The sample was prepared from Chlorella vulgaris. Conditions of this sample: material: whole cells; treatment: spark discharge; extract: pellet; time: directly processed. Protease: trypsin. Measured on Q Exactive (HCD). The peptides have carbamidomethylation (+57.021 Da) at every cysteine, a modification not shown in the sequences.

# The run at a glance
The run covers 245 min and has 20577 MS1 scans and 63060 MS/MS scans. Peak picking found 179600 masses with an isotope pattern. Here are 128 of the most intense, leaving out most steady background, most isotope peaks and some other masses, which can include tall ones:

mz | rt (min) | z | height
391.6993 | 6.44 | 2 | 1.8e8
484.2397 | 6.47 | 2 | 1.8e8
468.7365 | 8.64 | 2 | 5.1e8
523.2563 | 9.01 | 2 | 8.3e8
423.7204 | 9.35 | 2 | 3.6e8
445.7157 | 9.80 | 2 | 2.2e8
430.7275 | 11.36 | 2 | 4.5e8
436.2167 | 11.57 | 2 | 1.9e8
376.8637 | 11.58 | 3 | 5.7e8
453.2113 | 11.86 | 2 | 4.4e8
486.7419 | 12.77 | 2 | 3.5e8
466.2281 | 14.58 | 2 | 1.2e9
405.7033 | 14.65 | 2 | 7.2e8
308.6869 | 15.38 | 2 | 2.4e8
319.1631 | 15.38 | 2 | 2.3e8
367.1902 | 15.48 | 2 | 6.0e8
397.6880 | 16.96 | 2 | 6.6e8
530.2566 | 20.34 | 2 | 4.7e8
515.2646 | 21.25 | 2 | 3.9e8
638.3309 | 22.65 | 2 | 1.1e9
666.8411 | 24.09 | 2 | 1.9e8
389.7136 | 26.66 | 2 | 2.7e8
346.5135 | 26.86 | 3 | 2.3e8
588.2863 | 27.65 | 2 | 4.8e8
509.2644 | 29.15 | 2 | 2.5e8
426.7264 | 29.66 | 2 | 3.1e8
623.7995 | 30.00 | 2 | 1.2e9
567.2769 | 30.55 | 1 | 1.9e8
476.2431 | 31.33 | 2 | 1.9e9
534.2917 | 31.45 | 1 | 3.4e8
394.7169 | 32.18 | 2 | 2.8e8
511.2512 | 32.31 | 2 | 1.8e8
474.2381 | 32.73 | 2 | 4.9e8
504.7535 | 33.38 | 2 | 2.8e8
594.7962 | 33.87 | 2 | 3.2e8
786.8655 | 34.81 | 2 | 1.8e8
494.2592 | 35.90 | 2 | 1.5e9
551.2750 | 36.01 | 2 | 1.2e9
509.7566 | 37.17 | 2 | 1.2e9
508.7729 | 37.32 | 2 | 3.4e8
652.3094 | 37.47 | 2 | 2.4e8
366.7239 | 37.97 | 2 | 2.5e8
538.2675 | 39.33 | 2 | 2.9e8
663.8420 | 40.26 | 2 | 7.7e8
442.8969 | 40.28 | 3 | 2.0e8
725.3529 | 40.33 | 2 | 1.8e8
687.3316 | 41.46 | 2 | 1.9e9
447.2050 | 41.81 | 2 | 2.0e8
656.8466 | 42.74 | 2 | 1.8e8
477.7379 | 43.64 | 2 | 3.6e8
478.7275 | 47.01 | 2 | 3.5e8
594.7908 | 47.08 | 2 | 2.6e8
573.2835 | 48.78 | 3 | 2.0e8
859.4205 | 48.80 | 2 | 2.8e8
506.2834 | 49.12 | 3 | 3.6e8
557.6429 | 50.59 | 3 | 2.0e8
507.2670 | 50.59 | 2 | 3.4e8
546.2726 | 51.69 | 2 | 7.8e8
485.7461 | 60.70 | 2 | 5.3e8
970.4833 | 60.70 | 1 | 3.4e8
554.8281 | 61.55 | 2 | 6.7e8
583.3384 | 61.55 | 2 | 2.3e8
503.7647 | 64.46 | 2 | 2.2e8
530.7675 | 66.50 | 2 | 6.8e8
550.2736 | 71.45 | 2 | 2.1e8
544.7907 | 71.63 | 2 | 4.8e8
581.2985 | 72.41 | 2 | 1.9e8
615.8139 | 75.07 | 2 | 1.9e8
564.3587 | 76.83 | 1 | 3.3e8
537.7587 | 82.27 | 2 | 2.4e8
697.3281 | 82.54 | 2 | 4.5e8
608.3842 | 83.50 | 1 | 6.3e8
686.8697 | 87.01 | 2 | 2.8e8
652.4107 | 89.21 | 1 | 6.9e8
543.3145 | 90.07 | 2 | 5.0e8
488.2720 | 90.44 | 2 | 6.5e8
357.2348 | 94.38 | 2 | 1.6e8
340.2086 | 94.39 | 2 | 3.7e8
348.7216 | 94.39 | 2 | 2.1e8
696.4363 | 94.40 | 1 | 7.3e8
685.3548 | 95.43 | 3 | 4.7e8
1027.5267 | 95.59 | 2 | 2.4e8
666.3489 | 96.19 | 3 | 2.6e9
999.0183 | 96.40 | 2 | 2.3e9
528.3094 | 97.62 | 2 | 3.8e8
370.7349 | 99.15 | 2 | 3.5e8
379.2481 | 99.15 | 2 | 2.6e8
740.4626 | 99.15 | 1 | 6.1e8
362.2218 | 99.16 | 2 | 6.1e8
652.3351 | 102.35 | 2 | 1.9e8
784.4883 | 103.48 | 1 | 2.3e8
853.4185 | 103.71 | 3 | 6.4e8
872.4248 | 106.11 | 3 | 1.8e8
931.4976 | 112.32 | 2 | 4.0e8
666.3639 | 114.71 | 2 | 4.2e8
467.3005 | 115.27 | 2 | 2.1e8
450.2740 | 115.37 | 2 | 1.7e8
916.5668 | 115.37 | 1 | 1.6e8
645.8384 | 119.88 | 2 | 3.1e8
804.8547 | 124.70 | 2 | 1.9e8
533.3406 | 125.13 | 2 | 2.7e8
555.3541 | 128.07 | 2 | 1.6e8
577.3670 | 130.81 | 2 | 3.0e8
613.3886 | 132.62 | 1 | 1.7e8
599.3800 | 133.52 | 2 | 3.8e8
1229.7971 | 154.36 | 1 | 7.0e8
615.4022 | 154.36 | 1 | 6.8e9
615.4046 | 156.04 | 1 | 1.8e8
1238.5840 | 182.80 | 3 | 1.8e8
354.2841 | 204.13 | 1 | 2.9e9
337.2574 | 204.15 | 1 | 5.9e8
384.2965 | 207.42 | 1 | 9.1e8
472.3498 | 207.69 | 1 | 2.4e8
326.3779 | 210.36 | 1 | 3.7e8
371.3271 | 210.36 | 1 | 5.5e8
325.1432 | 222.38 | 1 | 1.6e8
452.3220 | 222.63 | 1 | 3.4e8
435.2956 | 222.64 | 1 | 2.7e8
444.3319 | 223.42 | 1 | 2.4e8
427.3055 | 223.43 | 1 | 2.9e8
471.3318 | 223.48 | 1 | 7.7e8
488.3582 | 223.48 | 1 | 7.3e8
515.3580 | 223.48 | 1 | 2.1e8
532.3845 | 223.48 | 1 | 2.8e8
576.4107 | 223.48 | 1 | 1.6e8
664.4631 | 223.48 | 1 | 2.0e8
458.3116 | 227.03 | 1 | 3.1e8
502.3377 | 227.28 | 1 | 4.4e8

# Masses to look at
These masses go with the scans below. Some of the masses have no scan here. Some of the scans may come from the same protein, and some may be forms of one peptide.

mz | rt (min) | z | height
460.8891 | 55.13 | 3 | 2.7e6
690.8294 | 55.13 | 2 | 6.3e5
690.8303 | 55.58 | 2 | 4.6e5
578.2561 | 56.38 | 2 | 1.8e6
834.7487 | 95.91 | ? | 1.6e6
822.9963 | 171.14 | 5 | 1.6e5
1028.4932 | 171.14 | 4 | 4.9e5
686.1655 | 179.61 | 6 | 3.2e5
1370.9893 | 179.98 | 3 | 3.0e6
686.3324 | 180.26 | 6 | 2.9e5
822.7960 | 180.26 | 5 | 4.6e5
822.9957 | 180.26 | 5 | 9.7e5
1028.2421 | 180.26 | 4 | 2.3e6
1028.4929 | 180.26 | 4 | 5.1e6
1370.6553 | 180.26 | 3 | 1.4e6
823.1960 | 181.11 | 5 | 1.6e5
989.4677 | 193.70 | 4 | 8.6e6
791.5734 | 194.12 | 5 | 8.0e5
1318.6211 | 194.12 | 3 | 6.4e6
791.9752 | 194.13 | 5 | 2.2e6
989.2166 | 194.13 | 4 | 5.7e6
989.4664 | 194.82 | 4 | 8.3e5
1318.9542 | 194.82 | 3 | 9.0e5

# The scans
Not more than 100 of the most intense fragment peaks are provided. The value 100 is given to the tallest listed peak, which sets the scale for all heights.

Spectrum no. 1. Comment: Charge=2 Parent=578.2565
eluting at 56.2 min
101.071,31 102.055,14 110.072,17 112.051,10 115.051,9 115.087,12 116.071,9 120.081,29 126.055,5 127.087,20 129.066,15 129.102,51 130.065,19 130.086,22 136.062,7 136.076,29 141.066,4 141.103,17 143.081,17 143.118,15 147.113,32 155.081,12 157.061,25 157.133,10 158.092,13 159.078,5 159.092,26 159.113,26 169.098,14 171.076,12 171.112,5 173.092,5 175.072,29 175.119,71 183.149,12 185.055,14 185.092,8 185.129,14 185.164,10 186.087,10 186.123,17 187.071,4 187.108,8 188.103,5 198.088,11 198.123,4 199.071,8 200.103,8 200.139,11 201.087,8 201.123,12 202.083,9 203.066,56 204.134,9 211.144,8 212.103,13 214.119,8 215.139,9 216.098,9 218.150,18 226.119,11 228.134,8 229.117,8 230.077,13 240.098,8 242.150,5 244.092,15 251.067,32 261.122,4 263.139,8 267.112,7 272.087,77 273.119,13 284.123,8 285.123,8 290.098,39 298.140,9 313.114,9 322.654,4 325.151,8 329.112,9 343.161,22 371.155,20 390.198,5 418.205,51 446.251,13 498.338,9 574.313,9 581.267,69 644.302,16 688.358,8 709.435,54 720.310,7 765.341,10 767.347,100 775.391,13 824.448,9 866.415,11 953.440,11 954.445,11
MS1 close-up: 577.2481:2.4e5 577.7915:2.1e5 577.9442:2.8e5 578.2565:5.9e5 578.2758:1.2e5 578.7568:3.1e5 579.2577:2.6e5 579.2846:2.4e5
Peptide call: SDSVWYGADR 0.99
Peak assignments:
- y1, 175.119
- y4, 418.205
- y5, 581.267
- y6, 767.347
- y7, 866.415
- y8, 953.440
- b2, 203.066
- b3, 290.098
- y1-NH3, 158.092
- y2-NH3, 273.119
- b2-H2O, 185.055
- b3-H2O, 272.087
- b4-H2O, 371.155
- a2, 175.072
- internal GAD, 244.092
- immonium Y, 136.076
- immonium W, 159.092
- y8 M+1, 954.445

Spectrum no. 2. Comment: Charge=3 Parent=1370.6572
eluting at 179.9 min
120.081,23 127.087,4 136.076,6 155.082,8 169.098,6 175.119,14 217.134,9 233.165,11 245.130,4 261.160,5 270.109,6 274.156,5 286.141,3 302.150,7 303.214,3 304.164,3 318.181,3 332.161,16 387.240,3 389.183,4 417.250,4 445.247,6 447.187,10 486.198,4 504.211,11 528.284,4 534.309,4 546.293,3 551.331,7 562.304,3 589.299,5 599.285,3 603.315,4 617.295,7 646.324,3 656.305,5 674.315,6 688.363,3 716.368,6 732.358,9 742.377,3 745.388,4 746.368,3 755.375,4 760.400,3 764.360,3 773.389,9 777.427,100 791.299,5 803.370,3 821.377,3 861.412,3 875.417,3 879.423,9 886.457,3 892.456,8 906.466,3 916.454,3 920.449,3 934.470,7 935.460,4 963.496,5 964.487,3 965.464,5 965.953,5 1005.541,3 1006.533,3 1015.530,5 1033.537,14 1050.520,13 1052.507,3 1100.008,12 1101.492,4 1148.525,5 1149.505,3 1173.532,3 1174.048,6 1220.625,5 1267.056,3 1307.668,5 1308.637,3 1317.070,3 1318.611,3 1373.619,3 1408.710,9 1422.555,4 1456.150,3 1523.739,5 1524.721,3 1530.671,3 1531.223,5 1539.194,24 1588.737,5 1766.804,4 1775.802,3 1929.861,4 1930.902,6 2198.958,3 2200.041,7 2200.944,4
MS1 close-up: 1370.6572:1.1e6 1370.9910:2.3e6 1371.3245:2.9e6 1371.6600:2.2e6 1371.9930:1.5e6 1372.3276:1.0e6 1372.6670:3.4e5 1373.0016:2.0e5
Peptide call: FLGPFSDGLVPAYLTGEFPGDYGWDTSGLSADPETFKR 0.99
Peak assignments:
- y1, 175.119
- y2, 303.214
- y4, 551.331
- y6, 777.427
- y7, 892.456
- y8, 963.496
- y9, 1050.520
- y11, 1220.625
- y12, 1307.668
- y13, 1408.710
- y14, 1523.739
- y16, 1766.804
- y17, 1929.861
- y17++, 965.464
- y20, 2198.958
- y20++, 1100.008
- y21++, 1173.532
- y24++, 1317.070
- y25++, 1373.619
- y28++, 1539.194
- y29++, 1588.737
- b2, 261.160
- b3, 318.181
- b5, 562.304
- b7, 764.360
- b8, 821.377
- b9, 934.470
- b10, 1033.537
- y3-NH3++, 217.134
- y4-NH3, 534.309
- y6-NH3, 760.400
- y7-NH3, 875.417
- y28-NH3++, 1530.671
- b8-H2O, 803.370
- b9-H2O, 916.454
- b10-H2O, 1015.530
- a2, 233.165
- a9, 906.466
- a10, 1005.541
- internal GP-CO, 127.087
- internal GP, 155.082
- internal PA, 169.098
- internal PF, 245.130
- internal PGD, 270.109
- internal DGL, 286.141
- internal GPF, 302.150
- internal PFS, 332.161
- internal GPFS, 389.183
- internal PAYL, 445.247
- internal PFSD, 447.187
- internal PFSDG, 504.211
- internal PAYLT, 546.293
- internal PETFK, 603.315
- internal PFSDGL, 617.295
- immonium F, 120.081
- immonium Y, 136.076

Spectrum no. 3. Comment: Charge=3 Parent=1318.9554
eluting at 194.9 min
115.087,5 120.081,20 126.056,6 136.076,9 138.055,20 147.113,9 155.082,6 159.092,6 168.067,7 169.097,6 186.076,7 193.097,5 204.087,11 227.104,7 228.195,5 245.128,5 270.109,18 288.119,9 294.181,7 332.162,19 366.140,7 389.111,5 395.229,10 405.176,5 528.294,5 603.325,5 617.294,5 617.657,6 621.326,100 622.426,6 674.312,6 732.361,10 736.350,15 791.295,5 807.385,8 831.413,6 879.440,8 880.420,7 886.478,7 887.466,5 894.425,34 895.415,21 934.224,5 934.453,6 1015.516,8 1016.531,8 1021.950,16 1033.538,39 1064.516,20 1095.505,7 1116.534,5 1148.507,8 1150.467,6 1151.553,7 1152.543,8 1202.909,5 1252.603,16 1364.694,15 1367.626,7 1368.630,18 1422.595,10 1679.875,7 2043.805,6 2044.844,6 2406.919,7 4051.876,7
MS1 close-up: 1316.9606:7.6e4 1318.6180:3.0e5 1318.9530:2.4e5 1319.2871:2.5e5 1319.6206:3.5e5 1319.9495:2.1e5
Peptide call: FLGPFSDGLVPAYLTGEFPGDYGWDTSGLSADPETFK picked at isotope +1 0.90
Peak assignments:
- y1, 147.113
- y2, 294.181
- y3, 395.229
- y5, 621.326
- y6, 736.350
- y7, 807.385
- y8, 894.425
- y10, 1064.516
- y11, 1151.553
- y12, 1252.603
- y13, 1367.626
- y19++, 1021.950
- y20++, 1095.505
- b9, 934.453
- b10, 1033.538
- b13, 1364.694
- y5-H2O, 603.325
- y25-NH3++, 1368.630
- b10-H2O, 1015.516
- internal GP, 155.082
- internal PA, 169.097
- internal PE, 227.104
- internal PF, 245.128
- internal PGD, 270.109
- internal TGE, 288.119
- internal PFS, 332.162
- internal PFSDGL, 617.294
- immonium F, 120.081
- immonium Y, 136.076
- immonium W, 159.092

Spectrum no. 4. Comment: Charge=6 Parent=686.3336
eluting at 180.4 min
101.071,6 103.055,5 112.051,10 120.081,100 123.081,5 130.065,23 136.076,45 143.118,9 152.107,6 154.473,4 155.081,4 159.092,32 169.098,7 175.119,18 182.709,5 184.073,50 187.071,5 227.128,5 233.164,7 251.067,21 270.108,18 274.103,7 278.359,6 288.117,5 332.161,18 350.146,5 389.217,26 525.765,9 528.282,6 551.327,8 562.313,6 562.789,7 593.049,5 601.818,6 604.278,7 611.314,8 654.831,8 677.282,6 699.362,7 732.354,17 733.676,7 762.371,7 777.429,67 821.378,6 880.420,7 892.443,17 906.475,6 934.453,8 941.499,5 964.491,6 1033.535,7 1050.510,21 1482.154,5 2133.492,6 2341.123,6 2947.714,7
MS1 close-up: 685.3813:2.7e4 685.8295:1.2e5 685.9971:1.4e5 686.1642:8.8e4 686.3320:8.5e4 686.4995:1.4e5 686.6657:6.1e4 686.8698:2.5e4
Peptide call: FLGPFSDGLVPAYLTGEFPGDYGWDTSGLSADPETFKR picked at isotope +3 0.90
Peak assignments:
- y1, 175.119
- y4, 551.327
- y6, 777.429
- y6++, 389.217
- y7, 892.443
- y9, 1050.510
- y9++, 525.765
- y14++, 762.371
- y20+++, 733.676
- b5, 562.313
- b8, 821.378
- b9, 934.453
- b10, 1033.535
- y11-H2O++, 601.818
- y27-NH3++, 1482.154
- a2, 233.164
- a9, 906.475
- internal GP, 155.081
- internal PA, 169.098
- internal GE, 187.071
- internal PGD, 270.108
- internal SAD, 274.103
- internal TGE, 288.117
- internal PFS, 332.161
- immonium F, 120.081
- immonium Y, 136.076
- immonium W, 159.092

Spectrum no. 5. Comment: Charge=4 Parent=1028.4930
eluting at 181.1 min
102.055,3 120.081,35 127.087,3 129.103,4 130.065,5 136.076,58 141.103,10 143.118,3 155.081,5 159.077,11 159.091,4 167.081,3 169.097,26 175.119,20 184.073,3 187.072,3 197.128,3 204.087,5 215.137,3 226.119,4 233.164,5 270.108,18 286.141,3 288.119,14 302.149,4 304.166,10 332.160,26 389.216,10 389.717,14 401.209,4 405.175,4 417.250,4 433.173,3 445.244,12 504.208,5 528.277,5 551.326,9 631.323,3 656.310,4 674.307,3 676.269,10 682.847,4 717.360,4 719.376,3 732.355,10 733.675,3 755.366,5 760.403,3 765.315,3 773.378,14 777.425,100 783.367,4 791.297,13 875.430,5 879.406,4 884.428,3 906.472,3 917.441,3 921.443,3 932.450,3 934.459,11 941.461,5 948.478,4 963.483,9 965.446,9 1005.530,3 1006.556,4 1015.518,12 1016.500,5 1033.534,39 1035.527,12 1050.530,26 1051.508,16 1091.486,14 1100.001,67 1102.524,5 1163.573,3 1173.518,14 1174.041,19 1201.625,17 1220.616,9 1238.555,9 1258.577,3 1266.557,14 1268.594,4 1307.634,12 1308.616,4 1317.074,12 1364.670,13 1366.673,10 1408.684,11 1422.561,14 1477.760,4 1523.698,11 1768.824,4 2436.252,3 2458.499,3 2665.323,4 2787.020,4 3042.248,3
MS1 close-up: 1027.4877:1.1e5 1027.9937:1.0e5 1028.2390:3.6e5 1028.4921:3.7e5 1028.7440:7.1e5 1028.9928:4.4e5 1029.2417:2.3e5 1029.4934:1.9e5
Peptide call: FLGPFSDGLVPAYLTGEFPGDYGWDTSGLSADPETFKR picked at isotope +1 0.90
Peak assignments:
- y1, 175.119
- y4, 551.326
- y6, 777.425
- y6++, 389.216
- y8, 963.483
- y9, 1050.530
- y11, 1220.616
- y12, 1307.634
- y13, 1408.684
- y14, 1523.698
- y17++, 965.446
- y20++, 1100.001
- y20+++, 733.675
- y21++, 1173.518
- y23++, 1266.557
- y24++, 1317.074
- b9, 934.459
- b10, 1033.534
- b12, 1201.625
- b13, 1364.670
- b14, 1477.760
- y6-NH3, 760.403
- y7-NH3, 875.430
- y20-NH3++, 1091.486
- b6-H2O, 631.323
- b10-H2O, 1015.518
- a2, 233.164
- a10, 1005.530
- internal GP-CO, 127.087
- internal PA-CO, 141.103
- internal GP, 155.081
- internal TG, 159.077
- internal PA, 169.097
- internal GE, 187.072
- internal VP, 197.128
- internal LT, 215.137
- internal PGD, 270.108
- internal TGE, 288.119
- internal GPF, 302.149
- internal PFS, 332.160
- internal PAYL, 445.244
- internal PFSDG, 504.208
- internal PGDYGW, 676.269
- immonium E, 102.055
- immonium F, 120.081
- immonium Y, 136.076
- immonium W, 159.091
- y6++ M+1, 389.717

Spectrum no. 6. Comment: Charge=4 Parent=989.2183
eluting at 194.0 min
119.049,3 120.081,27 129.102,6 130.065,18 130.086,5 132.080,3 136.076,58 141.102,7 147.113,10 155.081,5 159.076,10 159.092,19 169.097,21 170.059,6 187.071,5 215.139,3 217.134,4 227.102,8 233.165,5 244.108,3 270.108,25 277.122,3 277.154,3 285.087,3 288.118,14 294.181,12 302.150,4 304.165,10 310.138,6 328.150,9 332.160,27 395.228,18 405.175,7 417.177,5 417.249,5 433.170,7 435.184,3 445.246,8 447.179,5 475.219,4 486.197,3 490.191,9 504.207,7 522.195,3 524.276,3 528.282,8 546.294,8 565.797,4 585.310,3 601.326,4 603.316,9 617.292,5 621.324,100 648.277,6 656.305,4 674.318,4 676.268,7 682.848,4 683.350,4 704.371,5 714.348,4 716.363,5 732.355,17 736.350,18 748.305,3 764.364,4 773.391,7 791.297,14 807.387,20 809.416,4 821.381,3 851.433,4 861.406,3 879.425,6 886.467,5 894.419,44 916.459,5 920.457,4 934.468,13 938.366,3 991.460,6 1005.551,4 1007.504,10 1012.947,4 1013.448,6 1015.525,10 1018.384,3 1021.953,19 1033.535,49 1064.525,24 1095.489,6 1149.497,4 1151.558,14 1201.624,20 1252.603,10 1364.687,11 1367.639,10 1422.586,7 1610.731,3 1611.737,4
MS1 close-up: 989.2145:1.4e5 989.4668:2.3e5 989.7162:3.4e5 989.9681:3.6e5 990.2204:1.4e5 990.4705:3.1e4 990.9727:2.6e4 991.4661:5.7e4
Compared with scan 2, this peptide measures about 156.11 Da lighter. The peaks in common include scan 2's b7, b8, b9 and b10. Shifted by that mass: that scan's y2 to 147.113 (y1 here), y4 to 395.228 (y3 here), y6 to 621.324 (y5 here), y7 to 736.350 (y6 here), y8 to 807.387 (y7 here).
Peptide call: FLGPFSDGLVPAYLTGEFPGDYGWDTSGLSADPETFK 0.99
Peak assignments:
- y1, 147.113
- y2, 294.181
- y3, 395.228
- y4, 524.276
- y5, 621.324
- y6, 736.350
- y7, 807.387
- y8, 894.419
- y9, 1007.504
- y10, 1064.525
- y11, 1151.558
- y12, 1252.603
- y13, 1367.639
- y15, 1610.731
- y19++, 1021.953
- y20++, 1095.489
- b7, 764.364
- b8, 821.381
- b9, 934.468
- b10, 1033.535
- b12, 1201.624
- b13, 1364.687
- y1-H2O, 129.102
- y1-NH3, 130.086
- y2-NH3, 277.154
- y5-H2O, 603.316
- y19-H2O++, 1012.947
- y19-NH3++, 1013.448
- b9-H2O, 916.459
- b10-H2O, 1015.525
- a2, 233.165
- internal PA-CO, 141.102
- internal GP, 155.081
- internal TG, 159.076
- internal PA, 169.097
- internal GE, 187.071
- internal LT, 215.139
- internal PE, 227.102
- internal GW, 244.108
- internal PGD, 270.108
- internal TGE, 288.118
- internal GPF, 302.150
- internal PET-H2O, 310.138
- internal PET, 328.150
- internal PFS, 332.160
- internal FPGD, 417.177
- internal PGDY, 433.170
- internal TGEF, 435.184
- internal PAYL, 445.246
- internal PETF, 475.219
- internal WDTS, 490.191
- internal PFSDG, 504.207
- internal DYGW, 522.195
- internal PAYLT, 546.294
- internal PFSDGL, 617.292
- internal PGDYGW, 676.268
- immonium F, 120.081
- immonium Y, 136.076
- immonium W, 159.092
- y15 M+1, 1611.737

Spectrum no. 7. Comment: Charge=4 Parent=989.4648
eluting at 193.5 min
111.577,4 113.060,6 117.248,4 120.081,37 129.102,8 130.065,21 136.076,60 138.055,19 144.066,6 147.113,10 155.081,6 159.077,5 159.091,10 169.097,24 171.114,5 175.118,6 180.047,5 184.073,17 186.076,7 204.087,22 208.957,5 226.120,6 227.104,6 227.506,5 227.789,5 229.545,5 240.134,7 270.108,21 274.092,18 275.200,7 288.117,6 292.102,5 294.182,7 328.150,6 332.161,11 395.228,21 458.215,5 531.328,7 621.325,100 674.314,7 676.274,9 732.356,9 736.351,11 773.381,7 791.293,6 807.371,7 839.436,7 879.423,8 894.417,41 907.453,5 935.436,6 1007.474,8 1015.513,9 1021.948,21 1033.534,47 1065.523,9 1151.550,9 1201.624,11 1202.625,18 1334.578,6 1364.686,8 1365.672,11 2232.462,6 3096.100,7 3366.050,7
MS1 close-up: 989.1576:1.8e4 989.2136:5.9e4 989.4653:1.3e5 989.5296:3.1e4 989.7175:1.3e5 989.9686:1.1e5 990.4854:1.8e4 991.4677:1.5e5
Peptide call: FLGPFSDGLVPAYLTGEFPGDYGWDTSGLSADPETFK picked at isotope +1 0.90
Peak assignments:
- y1, 147.113
- y2, 294.182
- y3, 395.228
- y5, 621.325
- y6, 736.351
- y8, 894.417
- y11, 1151.550
- y19++, 1021.948
- b10, 1033.534
- b12, 1201.624
- b13, 1364.686
- y1-H2O, 129.102
- b10-H2O, 1015.513
- internal GP, 155.081
- internal TG, 159.077
- internal PA, 169.097
- internal LG, 171.114
- internal PE, 227.104
- internal PGD, 270.108
- internal TGE, 288.117
- internal PET, 328.150
- internal PFS, 332.161
- internal PGDYGW, 676.274
- immonium F, 120.081
- immonium Y, 136.076
- immonium W, 159.091
- b12 M+1, 1202.625

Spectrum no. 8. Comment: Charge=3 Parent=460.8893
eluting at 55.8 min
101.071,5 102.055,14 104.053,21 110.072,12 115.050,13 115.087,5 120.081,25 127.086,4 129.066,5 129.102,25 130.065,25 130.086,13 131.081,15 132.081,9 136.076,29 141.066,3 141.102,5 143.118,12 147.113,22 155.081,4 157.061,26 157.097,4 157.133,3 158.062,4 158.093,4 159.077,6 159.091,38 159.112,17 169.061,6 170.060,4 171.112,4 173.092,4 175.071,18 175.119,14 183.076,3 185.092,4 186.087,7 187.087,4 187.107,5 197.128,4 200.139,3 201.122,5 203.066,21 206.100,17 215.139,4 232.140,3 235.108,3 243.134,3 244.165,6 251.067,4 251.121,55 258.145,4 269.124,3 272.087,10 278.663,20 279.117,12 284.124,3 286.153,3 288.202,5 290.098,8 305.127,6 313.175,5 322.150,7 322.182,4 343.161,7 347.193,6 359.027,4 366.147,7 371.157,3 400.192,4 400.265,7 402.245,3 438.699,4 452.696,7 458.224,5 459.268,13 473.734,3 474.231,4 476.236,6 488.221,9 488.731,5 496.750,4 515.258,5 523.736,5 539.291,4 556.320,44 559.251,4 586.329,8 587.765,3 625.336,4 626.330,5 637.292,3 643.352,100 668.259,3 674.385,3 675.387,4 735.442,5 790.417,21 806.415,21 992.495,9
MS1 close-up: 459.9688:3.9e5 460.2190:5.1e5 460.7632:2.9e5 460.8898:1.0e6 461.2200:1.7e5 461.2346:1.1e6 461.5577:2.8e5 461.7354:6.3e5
Relative to scan 1, the neutral mass is about 225.15 Da heavier. Shared peaks include that scan's b2 and b3. Moved by the same mass: scan 1's y1 to 400.265 (y3 here), y4 to 643.352 (y6 here), y5 to 806.415 (y7 here), y6 to 992.495 (y8 here).
Peptide call: SDSVWYGADRPK 0.99
Peak assignments:
- y1, 147.113
- y2, 244.165
- y3, 400.265
- y5, 586.329
- y6, 643.352
- y6++, 322.182
- y7, 806.415
- y8, 992.495
- y8++, 496.750
- b2, 203.066
- b3, 290.098
- y1-H2O, 129.102
- y1-NH3, 130.086
- y6-H2O, 625.336
- y6-NH3, 626.330
- y6-H2O++, 313.175
- b3-H2O, 272.087
- b4-H2O, 371.157
- a2, 175.071
- internal GADR, 400.192
- immonium Y, 136.076
- immonium W, 159.091

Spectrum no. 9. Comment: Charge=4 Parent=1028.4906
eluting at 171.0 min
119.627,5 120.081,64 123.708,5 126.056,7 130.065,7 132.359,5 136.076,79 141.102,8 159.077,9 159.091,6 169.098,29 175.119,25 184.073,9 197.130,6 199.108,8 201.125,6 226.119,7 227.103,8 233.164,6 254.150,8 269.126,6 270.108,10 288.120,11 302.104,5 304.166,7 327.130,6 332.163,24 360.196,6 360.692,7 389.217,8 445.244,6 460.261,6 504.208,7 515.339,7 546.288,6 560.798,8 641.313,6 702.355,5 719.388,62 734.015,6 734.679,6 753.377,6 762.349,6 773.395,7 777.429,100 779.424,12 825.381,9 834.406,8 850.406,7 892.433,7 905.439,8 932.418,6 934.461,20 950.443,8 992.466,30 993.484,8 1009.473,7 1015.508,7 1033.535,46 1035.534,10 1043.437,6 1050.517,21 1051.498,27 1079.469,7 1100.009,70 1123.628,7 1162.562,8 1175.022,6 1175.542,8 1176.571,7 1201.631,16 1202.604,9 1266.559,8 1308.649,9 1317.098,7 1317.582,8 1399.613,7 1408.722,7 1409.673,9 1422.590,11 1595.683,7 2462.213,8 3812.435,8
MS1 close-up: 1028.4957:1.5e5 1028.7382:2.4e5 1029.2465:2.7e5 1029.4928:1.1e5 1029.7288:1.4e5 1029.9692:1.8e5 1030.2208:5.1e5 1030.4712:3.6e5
Peptide call: FLGPFSDGLVPAYLTGEFPGDYGWDTSGLSADPETFKR picked at isotope +1 0.90
Peak assignments:
- y1, 175.119
- y6, 777.429
- y6++, 389.217
- y9, 1050.517
- y13, 1408.722
- y20++, 1100.009
- y23++, 1266.559
- y24++, 1317.098
- b9, 934.461
- b10, 1033.535
- b12, 1201.631
- y11-H2O, 1202.604
- y14-H2O++, 753.377
- a2, 233.164
- internal PA-CO, 141.102
- internal TG, 159.077
- internal PA, 169.098
- internal VP, 197.130
- internal PE-CO, 199.108
- internal LS, 201.125
- internal PE, 227.103
- internal PGD, 270.108
- internal TGE, 288.120
- internal PFS, 332.163
- internal PAYL, 445.244
- internal PFSDG, 504.208
- immonium F, 120.081
- immonium Y, 136.076
- immonium W, 159.091

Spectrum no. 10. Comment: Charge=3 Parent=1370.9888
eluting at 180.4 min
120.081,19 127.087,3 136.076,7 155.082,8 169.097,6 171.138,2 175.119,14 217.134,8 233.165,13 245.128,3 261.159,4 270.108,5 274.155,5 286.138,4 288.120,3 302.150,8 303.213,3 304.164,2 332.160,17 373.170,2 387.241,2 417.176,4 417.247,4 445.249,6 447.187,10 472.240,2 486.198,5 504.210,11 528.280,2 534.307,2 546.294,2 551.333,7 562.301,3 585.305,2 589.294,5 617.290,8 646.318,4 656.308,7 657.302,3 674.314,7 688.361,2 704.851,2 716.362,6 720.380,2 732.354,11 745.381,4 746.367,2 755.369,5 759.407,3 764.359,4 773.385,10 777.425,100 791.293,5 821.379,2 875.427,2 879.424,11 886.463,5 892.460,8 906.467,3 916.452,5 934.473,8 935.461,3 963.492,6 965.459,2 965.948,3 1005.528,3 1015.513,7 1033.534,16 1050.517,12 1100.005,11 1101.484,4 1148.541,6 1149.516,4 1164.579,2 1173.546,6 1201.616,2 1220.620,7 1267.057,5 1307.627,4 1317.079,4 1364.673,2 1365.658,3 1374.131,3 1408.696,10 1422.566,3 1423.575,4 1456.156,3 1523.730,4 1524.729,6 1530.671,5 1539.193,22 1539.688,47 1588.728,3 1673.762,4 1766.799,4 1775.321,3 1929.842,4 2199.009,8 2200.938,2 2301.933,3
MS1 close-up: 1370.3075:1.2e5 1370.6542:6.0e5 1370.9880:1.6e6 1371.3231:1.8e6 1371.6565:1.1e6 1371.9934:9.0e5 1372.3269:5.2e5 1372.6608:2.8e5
Peptide call: FLGPFSDGLVPAYLTGEFPGDYGWDTSGLSADPETFKR picked at isotope +1 0.99
Peak assignments:
- y1, 175.119
- y2, 303.213
- y4, 551.333
- y6, 777.425
- y7, 892.460
- y8, 963.492
- y9, 1050.517
- y11, 1220.620
- y13, 1408.696
- y13++, 704.851
- y14, 1523.730
- y16, 1766.799
- y17++, 965.459
- y20, 2199.009
- y20++, 1100.005
- y21++, 1173.546
- y24++, 1317.079
- y28++, 1539.193
- y29++, 1588.728
- b2, 261.159
- b5, 562.301
- b7, 764.359
- b8, 821.379
- b9, 934.473
- b10, 1033.534
- b12, 1201.616
- b13, 1364.673
- y3-NH3++, 217.134
- y4-NH3, 534.307
- y6-H2O, 759.407
- y7-NH3, 875.427
- y28-NH3++, 1530.671
- b9-H2O, 916.452
- b10-H2O, 1015.513
- a2, 233.165
- a9, 906.467
- internal GP-CO, 127.087
- internal GP, 155.082
- internal PA, 169.097
- internal PF, 245.128
- internal PGD, 270.108
- internal DGL, 286.138
- internal TGE, 288.120
- internal GPF, 302.150
- internal PFS, 332.160
- internal SDGL, 373.170
- internal FPGD, 417.176
- internal PFSD, 447.187
- internal PFSDG, 504.210
- internal PAYLT, 546.294
- internal PFSDGL, 617.290
- immonium F, 120.081
- immonium Y, 136.076
- y14 M+1, 1524.729
- y28++ M+1, 1539.688

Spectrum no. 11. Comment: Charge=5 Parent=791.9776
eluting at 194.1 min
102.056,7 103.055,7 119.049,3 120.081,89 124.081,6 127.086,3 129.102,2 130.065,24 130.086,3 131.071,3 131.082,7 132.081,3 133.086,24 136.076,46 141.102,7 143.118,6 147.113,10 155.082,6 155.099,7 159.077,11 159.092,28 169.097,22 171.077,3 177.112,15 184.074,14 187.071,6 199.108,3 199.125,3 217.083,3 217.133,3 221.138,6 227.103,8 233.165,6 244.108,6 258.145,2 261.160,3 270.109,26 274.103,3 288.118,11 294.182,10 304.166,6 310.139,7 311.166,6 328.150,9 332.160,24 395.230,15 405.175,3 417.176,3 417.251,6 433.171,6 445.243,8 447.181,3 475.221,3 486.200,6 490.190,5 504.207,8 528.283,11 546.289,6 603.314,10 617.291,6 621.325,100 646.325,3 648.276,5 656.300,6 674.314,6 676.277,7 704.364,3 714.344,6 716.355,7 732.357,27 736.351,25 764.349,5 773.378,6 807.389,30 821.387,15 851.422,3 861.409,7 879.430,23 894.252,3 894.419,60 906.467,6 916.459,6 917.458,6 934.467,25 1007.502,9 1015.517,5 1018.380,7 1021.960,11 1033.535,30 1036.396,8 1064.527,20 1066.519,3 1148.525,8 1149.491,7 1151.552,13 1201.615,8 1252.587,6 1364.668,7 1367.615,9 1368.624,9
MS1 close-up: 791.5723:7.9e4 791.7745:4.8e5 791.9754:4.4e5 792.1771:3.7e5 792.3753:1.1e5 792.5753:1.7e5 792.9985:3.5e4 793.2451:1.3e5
Peptide call: FLGPFSDGLVPAYLTGEFPGDYGWDTSGLSADPETFK picked at isotope +2 0.99
Peak assignments:
- y1, 147.113
- y2, 294.182
- y3, 395.230
- y5, 621.325
- y5++, 311.166
- y6, 736.351
- y7, 807.389
- y8, 894.419
- y9, 1007.502
- y10, 1064.527
- y11, 1151.552
- y13, 1367.615
- y19++, 1021.960
- b2, 261.160
- b8, 821.387
- b9, 934.467
- b10, 1033.535
- b12, 1201.615
- y1-H2O, 129.102
- y1-NH3, 130.086
- y5-H2O, 603.314
- b9-H2O, 916.459
- b10-H2O, 1015.517
- a2, 233.165
- a9, 906.467
- internal GP-CO, 127.086
- internal TG-CO, 131.082
- internal PA-CO, 141.102
- internal GP, 155.082
- internal TG, 159.077
- internal PA, 169.097
- internal GE, 187.071
- internal PE-CO, 199.108
- internal DT, 217.083
- internal PE, 227.103
- internal GW, 244.108
- internal SGL, 258.145
- internal PGD, 270.109
- internal SAD, 274.103
- internal TGE, 288.118
- internal PET-H2O, 310.139
- internal PET, 328.150
- internal PFS, 332.160
- internal FPGD, 417.176
- internal PGDY, 433.171
- internal PAYL, 445.243
- internal PETF, 475.221
- internal WDTS, 490.190
- internal PFSDG, 504.207
- internal PAYLT, 546.289
- internal PFSDGL, 617.291
- internal PGDYGW, 676.277
- immonium E, 102.056
- immonium F, 120.081
- immonium Y, 136.076
- immonium W, 159.092
- b9-H2O M+1, 917.458
- y13 M+1, 1368.624

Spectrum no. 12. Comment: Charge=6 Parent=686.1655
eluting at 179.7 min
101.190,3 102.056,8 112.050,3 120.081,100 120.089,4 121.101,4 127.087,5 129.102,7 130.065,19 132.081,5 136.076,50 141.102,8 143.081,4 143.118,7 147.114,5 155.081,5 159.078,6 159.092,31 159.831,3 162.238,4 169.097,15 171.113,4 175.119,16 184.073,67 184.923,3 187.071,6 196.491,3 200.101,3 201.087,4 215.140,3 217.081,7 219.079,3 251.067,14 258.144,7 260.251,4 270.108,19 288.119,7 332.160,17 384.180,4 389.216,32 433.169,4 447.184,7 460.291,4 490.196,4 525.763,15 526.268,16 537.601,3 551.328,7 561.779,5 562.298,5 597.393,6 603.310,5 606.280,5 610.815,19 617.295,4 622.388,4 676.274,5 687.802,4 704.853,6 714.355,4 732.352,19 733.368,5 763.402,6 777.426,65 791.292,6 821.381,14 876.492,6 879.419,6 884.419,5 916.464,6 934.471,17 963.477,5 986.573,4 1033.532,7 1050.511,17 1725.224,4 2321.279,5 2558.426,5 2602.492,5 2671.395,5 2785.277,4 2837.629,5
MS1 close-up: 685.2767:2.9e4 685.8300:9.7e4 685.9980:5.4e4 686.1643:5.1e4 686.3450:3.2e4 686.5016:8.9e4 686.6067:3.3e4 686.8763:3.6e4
Peptide call: FLGPFSDGLVPAYLTGEFPGDYGWDTSGLSADPETFKR picked at isotope +2 0.90
Peak assignments:
- y1, 175.119
- y4, 551.328
- y6, 777.426
- y6++, 389.216
- y8, 963.477
- y9, 1050.511
- y9++, 525.763
- y11++, 610.815
- y13++, 704.853
- b5, 562.298
- b8, 821.381
- b9, 934.471
- b10, 1033.532
- b9-H2O, 916.464
- b26-H2O, 2785.277
- internal GP-CO, 127.087
- internal PA-CO, 141.102
- internal LG-CO, 143.118
- internal GP, 155.081
- internal PA, 169.097
- internal LG, 171.113
- internal GE, 187.071
- internal LT, 215.140
- internal DT, 217.081
- internal SGL, 258.144
- internal PGD, 270.108
- internal TGE, 288.119
- internal PFS, 332.160
- internal PGDY, 433.169
- internal PFSD, 447.184
- internal PETFK, 603.310
- internal PFSDGL, 617.295
- internal PGDYGW, 676.274
- immonium E, 102.056
- immonium F, 120.081
- immonium Y, 136.076
- immonium W, 159.092
- y9++ M+1, 526.268

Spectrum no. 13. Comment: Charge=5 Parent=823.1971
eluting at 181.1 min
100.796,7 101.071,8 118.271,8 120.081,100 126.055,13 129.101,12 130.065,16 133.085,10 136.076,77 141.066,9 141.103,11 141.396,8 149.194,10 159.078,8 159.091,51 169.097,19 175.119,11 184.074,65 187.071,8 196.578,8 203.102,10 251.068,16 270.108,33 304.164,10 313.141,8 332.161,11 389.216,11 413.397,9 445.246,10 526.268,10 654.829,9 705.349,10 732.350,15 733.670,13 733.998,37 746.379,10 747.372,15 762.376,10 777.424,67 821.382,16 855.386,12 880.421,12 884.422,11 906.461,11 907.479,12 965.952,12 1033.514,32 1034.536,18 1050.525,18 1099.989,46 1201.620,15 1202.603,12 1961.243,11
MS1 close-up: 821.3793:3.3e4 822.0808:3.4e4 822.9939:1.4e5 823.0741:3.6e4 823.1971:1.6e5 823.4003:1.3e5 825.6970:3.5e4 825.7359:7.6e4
Peptide call: FLGPFSDGLVPAYLTGEFPGDYGWDTSGLSADPETFKR picked at isotope +2 0.60
Peak assignments:
- y1, 175.119
- y6, 777.424
- y6++, 389.216
- y9, 1050.525
- y14++, 762.376
- y20++, 1099.989
- y20+++, 733.670
- b8, 821.382
- b12, 1201.620
- y9-NH3, 1033.514
- y11-H2O, 1202.603
- internal TG-H2O, 141.066
- internal PA-CO, 141.103
- internal TG, 159.078
- internal PA, 169.097
- internal GE, 187.071
- internal PGD, 270.108
- internal PFS, 332.161
- internal PAYL, 445.246
- immonium F, 120.081
- immonium Y, 136.076
- immonium W, 159.091
- y20+++ M+1, 733.998

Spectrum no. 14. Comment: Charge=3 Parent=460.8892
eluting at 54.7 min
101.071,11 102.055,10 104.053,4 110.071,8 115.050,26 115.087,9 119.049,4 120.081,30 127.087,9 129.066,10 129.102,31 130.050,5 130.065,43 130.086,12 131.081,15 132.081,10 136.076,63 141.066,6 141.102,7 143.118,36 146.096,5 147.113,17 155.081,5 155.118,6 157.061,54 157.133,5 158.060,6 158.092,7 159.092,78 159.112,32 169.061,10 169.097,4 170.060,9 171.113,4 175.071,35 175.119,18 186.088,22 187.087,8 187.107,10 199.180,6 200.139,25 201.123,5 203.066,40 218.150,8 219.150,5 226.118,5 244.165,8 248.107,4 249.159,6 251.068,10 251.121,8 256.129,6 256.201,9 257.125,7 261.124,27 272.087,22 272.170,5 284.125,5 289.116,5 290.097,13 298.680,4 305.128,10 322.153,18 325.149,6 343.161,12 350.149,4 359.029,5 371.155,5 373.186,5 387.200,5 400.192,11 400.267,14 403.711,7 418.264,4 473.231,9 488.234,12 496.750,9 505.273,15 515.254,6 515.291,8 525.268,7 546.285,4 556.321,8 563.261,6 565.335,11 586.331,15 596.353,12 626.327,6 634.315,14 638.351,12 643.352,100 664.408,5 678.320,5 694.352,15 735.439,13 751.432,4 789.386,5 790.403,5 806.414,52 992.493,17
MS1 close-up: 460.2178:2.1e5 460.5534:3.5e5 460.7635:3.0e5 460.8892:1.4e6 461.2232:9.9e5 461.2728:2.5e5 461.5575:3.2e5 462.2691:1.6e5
The same precursor as scan 8. Recurring here: scan 8's y1, y2, y3, y5, y6, y7, y8 and y8++.
Peptide call: SDSVWYGADRPK 0.99
Peak assignments:
- y1, 147.113
- y2, 244.165
- y3, 400.267
- y4, 515.291
- y5, 586.331
- y6, 643.352
- y7, 806.414
- y7++, 403.711
- y8, 992.493
- y8++, 496.750
- y9++, 546.285
- b2, 203.066
- b3, 290.097
- y1-H2O, 129.102
- y1-NH3, 130.086
- y6-NH3, 626.327
- y7-NH3, 789.386
- y8-NH3++, 488.234
- b3-H2O, 272.087
- b4-H2O, 371.155
- a2, 175.071
- internal SVW, 373.186
- internal GADR, 400.192
- immonium Y, 136.076
- immonium W, 159.092

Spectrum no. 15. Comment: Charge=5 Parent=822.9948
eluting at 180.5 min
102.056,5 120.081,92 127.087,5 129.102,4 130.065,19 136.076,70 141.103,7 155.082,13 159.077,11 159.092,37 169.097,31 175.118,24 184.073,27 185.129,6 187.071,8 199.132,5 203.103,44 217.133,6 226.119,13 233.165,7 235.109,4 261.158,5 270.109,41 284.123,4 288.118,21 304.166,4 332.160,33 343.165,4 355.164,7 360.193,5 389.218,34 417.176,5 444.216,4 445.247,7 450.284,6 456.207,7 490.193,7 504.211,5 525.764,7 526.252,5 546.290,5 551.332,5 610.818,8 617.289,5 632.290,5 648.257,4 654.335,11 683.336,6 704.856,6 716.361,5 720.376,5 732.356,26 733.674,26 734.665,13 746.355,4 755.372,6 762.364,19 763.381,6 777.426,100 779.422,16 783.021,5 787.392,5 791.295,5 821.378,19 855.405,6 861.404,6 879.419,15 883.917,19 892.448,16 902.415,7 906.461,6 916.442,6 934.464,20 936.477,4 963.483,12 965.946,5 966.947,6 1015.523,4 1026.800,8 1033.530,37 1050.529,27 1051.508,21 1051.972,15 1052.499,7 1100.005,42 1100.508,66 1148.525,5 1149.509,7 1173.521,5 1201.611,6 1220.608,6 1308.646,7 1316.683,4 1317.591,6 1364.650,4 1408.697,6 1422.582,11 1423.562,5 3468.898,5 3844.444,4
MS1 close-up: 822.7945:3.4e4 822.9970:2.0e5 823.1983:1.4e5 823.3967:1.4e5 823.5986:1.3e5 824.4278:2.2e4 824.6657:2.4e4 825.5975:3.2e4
Peptide call: FLGPFSDGLVPAYLTGEFPGDYGWDTSGLSADPETFKR picked at isotope +1 0.99
Peak assignments:
- y1, 175.118
- y3, 450.284
- y4, 551.332
- y6, 777.426
- y6++, 389.218
- y7, 892.448
- y8, 963.483
- y9, 1050.529
- y9++, 525.764
- y11, 1220.608
- y11++, 610.818
- y12++, 654.335
- y13, 1408.697
- y13++, 704.856
- y14++, 762.364
- y15++, 855.405
- y16++, 883.917
- y20++, 1100.005
- y20+++, 733.674
- y21++, 1173.521
- b2, 261.158
- b8, 821.378
- b9, 934.464
- b10, 1033.530
- b12, 1201.611
- y3-NH3++, 217.133
- y25-H2O++, 1364.650
- b7-H2O, 746.355
- b9-H2O, 916.442
- b10-H2O, 1015.523
- a2, 233.165
- internal GP-CO, 127.087
- internal PA-CO, 141.103
- internal GP, 155.082
- internal TG, 159.077
- internal PA, 169.097
- internal GE, 187.071
- internal FS, 235.109
- internal PGD, 270.109
- internal ADP, 284.123
- internal TGE, 288.118
- internal PFS, 332.160
- internal FPGD, 417.176
- internal WDTS, 490.193
- internal PAYLT, 546.290
- internal PFSDGL, 617.289
- immonium E, 102.056
- immonium F, 120.081
- immonium Y, 136.076
- immonium W, 159.092
- y20++ M+1, 1100.508

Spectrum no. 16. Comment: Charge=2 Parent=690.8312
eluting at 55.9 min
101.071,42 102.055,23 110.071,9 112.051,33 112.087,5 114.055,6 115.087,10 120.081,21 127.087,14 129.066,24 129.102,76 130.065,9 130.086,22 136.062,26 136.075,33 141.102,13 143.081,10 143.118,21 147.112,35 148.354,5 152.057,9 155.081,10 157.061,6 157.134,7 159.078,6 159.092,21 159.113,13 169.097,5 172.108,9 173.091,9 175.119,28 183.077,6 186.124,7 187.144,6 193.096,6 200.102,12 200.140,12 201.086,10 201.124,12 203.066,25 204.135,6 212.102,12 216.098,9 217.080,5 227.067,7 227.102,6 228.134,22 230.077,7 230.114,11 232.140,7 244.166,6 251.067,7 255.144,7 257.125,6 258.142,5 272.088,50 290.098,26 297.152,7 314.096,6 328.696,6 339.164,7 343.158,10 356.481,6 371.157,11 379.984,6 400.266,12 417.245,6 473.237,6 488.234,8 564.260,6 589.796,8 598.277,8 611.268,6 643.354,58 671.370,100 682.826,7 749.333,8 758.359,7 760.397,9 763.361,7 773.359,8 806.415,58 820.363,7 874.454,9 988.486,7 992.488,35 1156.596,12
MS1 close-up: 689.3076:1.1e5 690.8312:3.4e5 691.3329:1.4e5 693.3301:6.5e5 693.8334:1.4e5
Same neutral mass as scan 8, at another charge and at about the same time. Shared peaks include scan 8's b2, b3, y1, y2, y3, y6, y7 and y8.
Peptide call: SDSVWYGADRPK 0.99
Peak assignments:
- y1, 147.112
- y2, 244.166
- y3, 400.266
- y6, 643.354
- y7, 806.415
- y8, 992.488
- y10++, 589.796
- b2, 203.066
- b3, 290.098
- y1-H2O, 129.102
- y1-NH3, 130.086
- y8-NH3++, 488.234
- b3-H2O, 272.088
- b4-H2O, 371.157
- immonium R-NH3, 112.087
- immonium Y, 136.075
- immonium W, 159.092

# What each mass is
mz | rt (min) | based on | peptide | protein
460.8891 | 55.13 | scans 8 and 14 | SDSVWYGADRPK | Chlorophyll a-b binding protein, chloroplastic (A0A9D4YXW0)
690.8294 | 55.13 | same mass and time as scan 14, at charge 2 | SDSVWYGADRPK | Chlorophyll a-b binding protein, chloroplastic (A0A9D4YXW0)
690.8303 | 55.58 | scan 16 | SDSVWYGADRPK | Chlorophyll a-b binding protein, chloroplastic (A0A9D4YXW0)
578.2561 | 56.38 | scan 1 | SDSVWYGADR | Chlorophyll a-b binding protein, chloroplastic (A0A9D4YXW0)
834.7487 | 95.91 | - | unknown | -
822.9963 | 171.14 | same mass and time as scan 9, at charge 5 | FLGPFSDGLVPAYLTGEFPGDYGWDTSGLSADPETFKR picked at isotope +1 | Chlorophyll a-b binding protein, chloroplastic (A0A9D4YXW0)
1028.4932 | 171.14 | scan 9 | FLGPFSDGLVPAYLTGEFPGDYGWDTSGLSADPETFKR picked at isotope +1 | Chlorophyll a-b binding protein, chloroplastic (A0A9D4YXW0)
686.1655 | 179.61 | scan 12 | FLGPFSDGLVPAYLTGEFPGDYGWDTSGLSADPETFKR picked at isotope +2 | Chlorophyll a-b binding protein, chloroplastic (A0A9D4YXW0)
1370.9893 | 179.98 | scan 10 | FLGPFSDGLVPAYLTGEFPGDYGWDTSGLSADPETFKR picked at isotope +1 | Chlorophyll a-b binding protein, chloroplastic (A0A9D4YXW0)
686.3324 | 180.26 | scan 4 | FLGPFSDGLVPAYLTGEFPGDYGWDTSGLSADPETFKR picked at isotope +3 | Chlorophyll a-b binding protein, chloroplastic (A0A9D4YXW0)
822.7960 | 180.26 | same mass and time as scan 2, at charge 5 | FLGPFSDGLVPAYLTGEFPGDYGWDTSGLSADPETFKR | Chlorophyll a-b binding protein, chloroplastic (A0A9D4YXW0)
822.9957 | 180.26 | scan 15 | FLGPFSDGLVPAYLTGEFPGDYGWDTSGLSADPETFKR picked at isotope +1 | Chlorophyll a-b binding protein, chloroplastic (A0A9D4YXW0)
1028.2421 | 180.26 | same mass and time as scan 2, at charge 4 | FLGPFSDGLVPAYLTGEFPGDYGWDTSGLSADPETFKR | Chlorophyll a-b binding protein, chloroplastic (A0A9D4YXW0)
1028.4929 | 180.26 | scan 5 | FLGPFSDGLVPAYLTGEFPGDYGWDTSGLSADPETFKR picked at isotope +1 | Chlorophyll a-b binding protein, chloroplastic (A0A9D4YXW0)
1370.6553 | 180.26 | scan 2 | FLGPFSDGLVPAYLTGEFPGDYGWDTSGLSADPETFKR | Chlorophyll a-b binding protein, chloroplastic (A0A9D4YXW0)
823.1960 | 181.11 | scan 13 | FLGPFSDGLVPAYLTGEFPGDYGWDTSGLSADPETFKR picked at isotope +2 (uncertain) | Chlorophyll a-b binding protein, chloroplastic (A0A9D4YXW0), if the peptide is right
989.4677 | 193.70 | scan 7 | FLGPFSDGLVPAYLTGEFPGDYGWDTSGLSADPETFK picked at isotope +1 | Chlorophyll a-b binding protein, chloroplastic (A0A9D4YXW0)
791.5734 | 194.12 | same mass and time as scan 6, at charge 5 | FLGPFSDGLVPAYLTGEFPGDYGWDTSGLSADPETFK | Chlorophyll a-b binding protein, chloroplastic (A0A9D4YXW0)
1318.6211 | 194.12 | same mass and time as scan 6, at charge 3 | FLGPFSDGLVPAYLTGEFPGDYGWDTSGLSADPETFK | Chlorophyll a-b binding protein, chloroplastic (A0A9D4YXW0)
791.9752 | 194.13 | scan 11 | FLGPFSDGLVPAYLTGEFPGDYGWDTSGLSADPETFK picked at isotope +2 | Chlorophyll a-b binding protein, chloroplastic (A0A9D4YXW0)
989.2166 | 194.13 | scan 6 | FLGPFSDGLVPAYLTGEFPGDYGWDTSGLSADPETFK | Chlorophyll a-b binding protein, chloroplastic (A0A9D4YXW0)
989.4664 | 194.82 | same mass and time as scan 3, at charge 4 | FLGPFSDGLVPAYLTGEFPGDYGWDTSGLSADPETFK picked at isotope +1 | Chlorophyll a-b binding protein, chloroplastic (A0A9D4YXW0)
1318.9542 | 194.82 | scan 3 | FLGPFSDGLVPAYLTGEFPGDYGWDTSGLSADPETFK picked at isotope +1 | Chlorophyll a-b binding protein, chloroplastic (A0A9D4YXW0)

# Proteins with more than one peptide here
- Scans 1, 2, 3, 4, 5, 6, 7, 8, 9, 10, 11, 12, 14, 15 and 16: 4 peptides of Chlorophyll a-b binding protein, chloroplastic (D9Q98_003898, A0A9D4YXW0). These scans cover residues 34-83 of its 257 residues. Scan 13 may belong here too.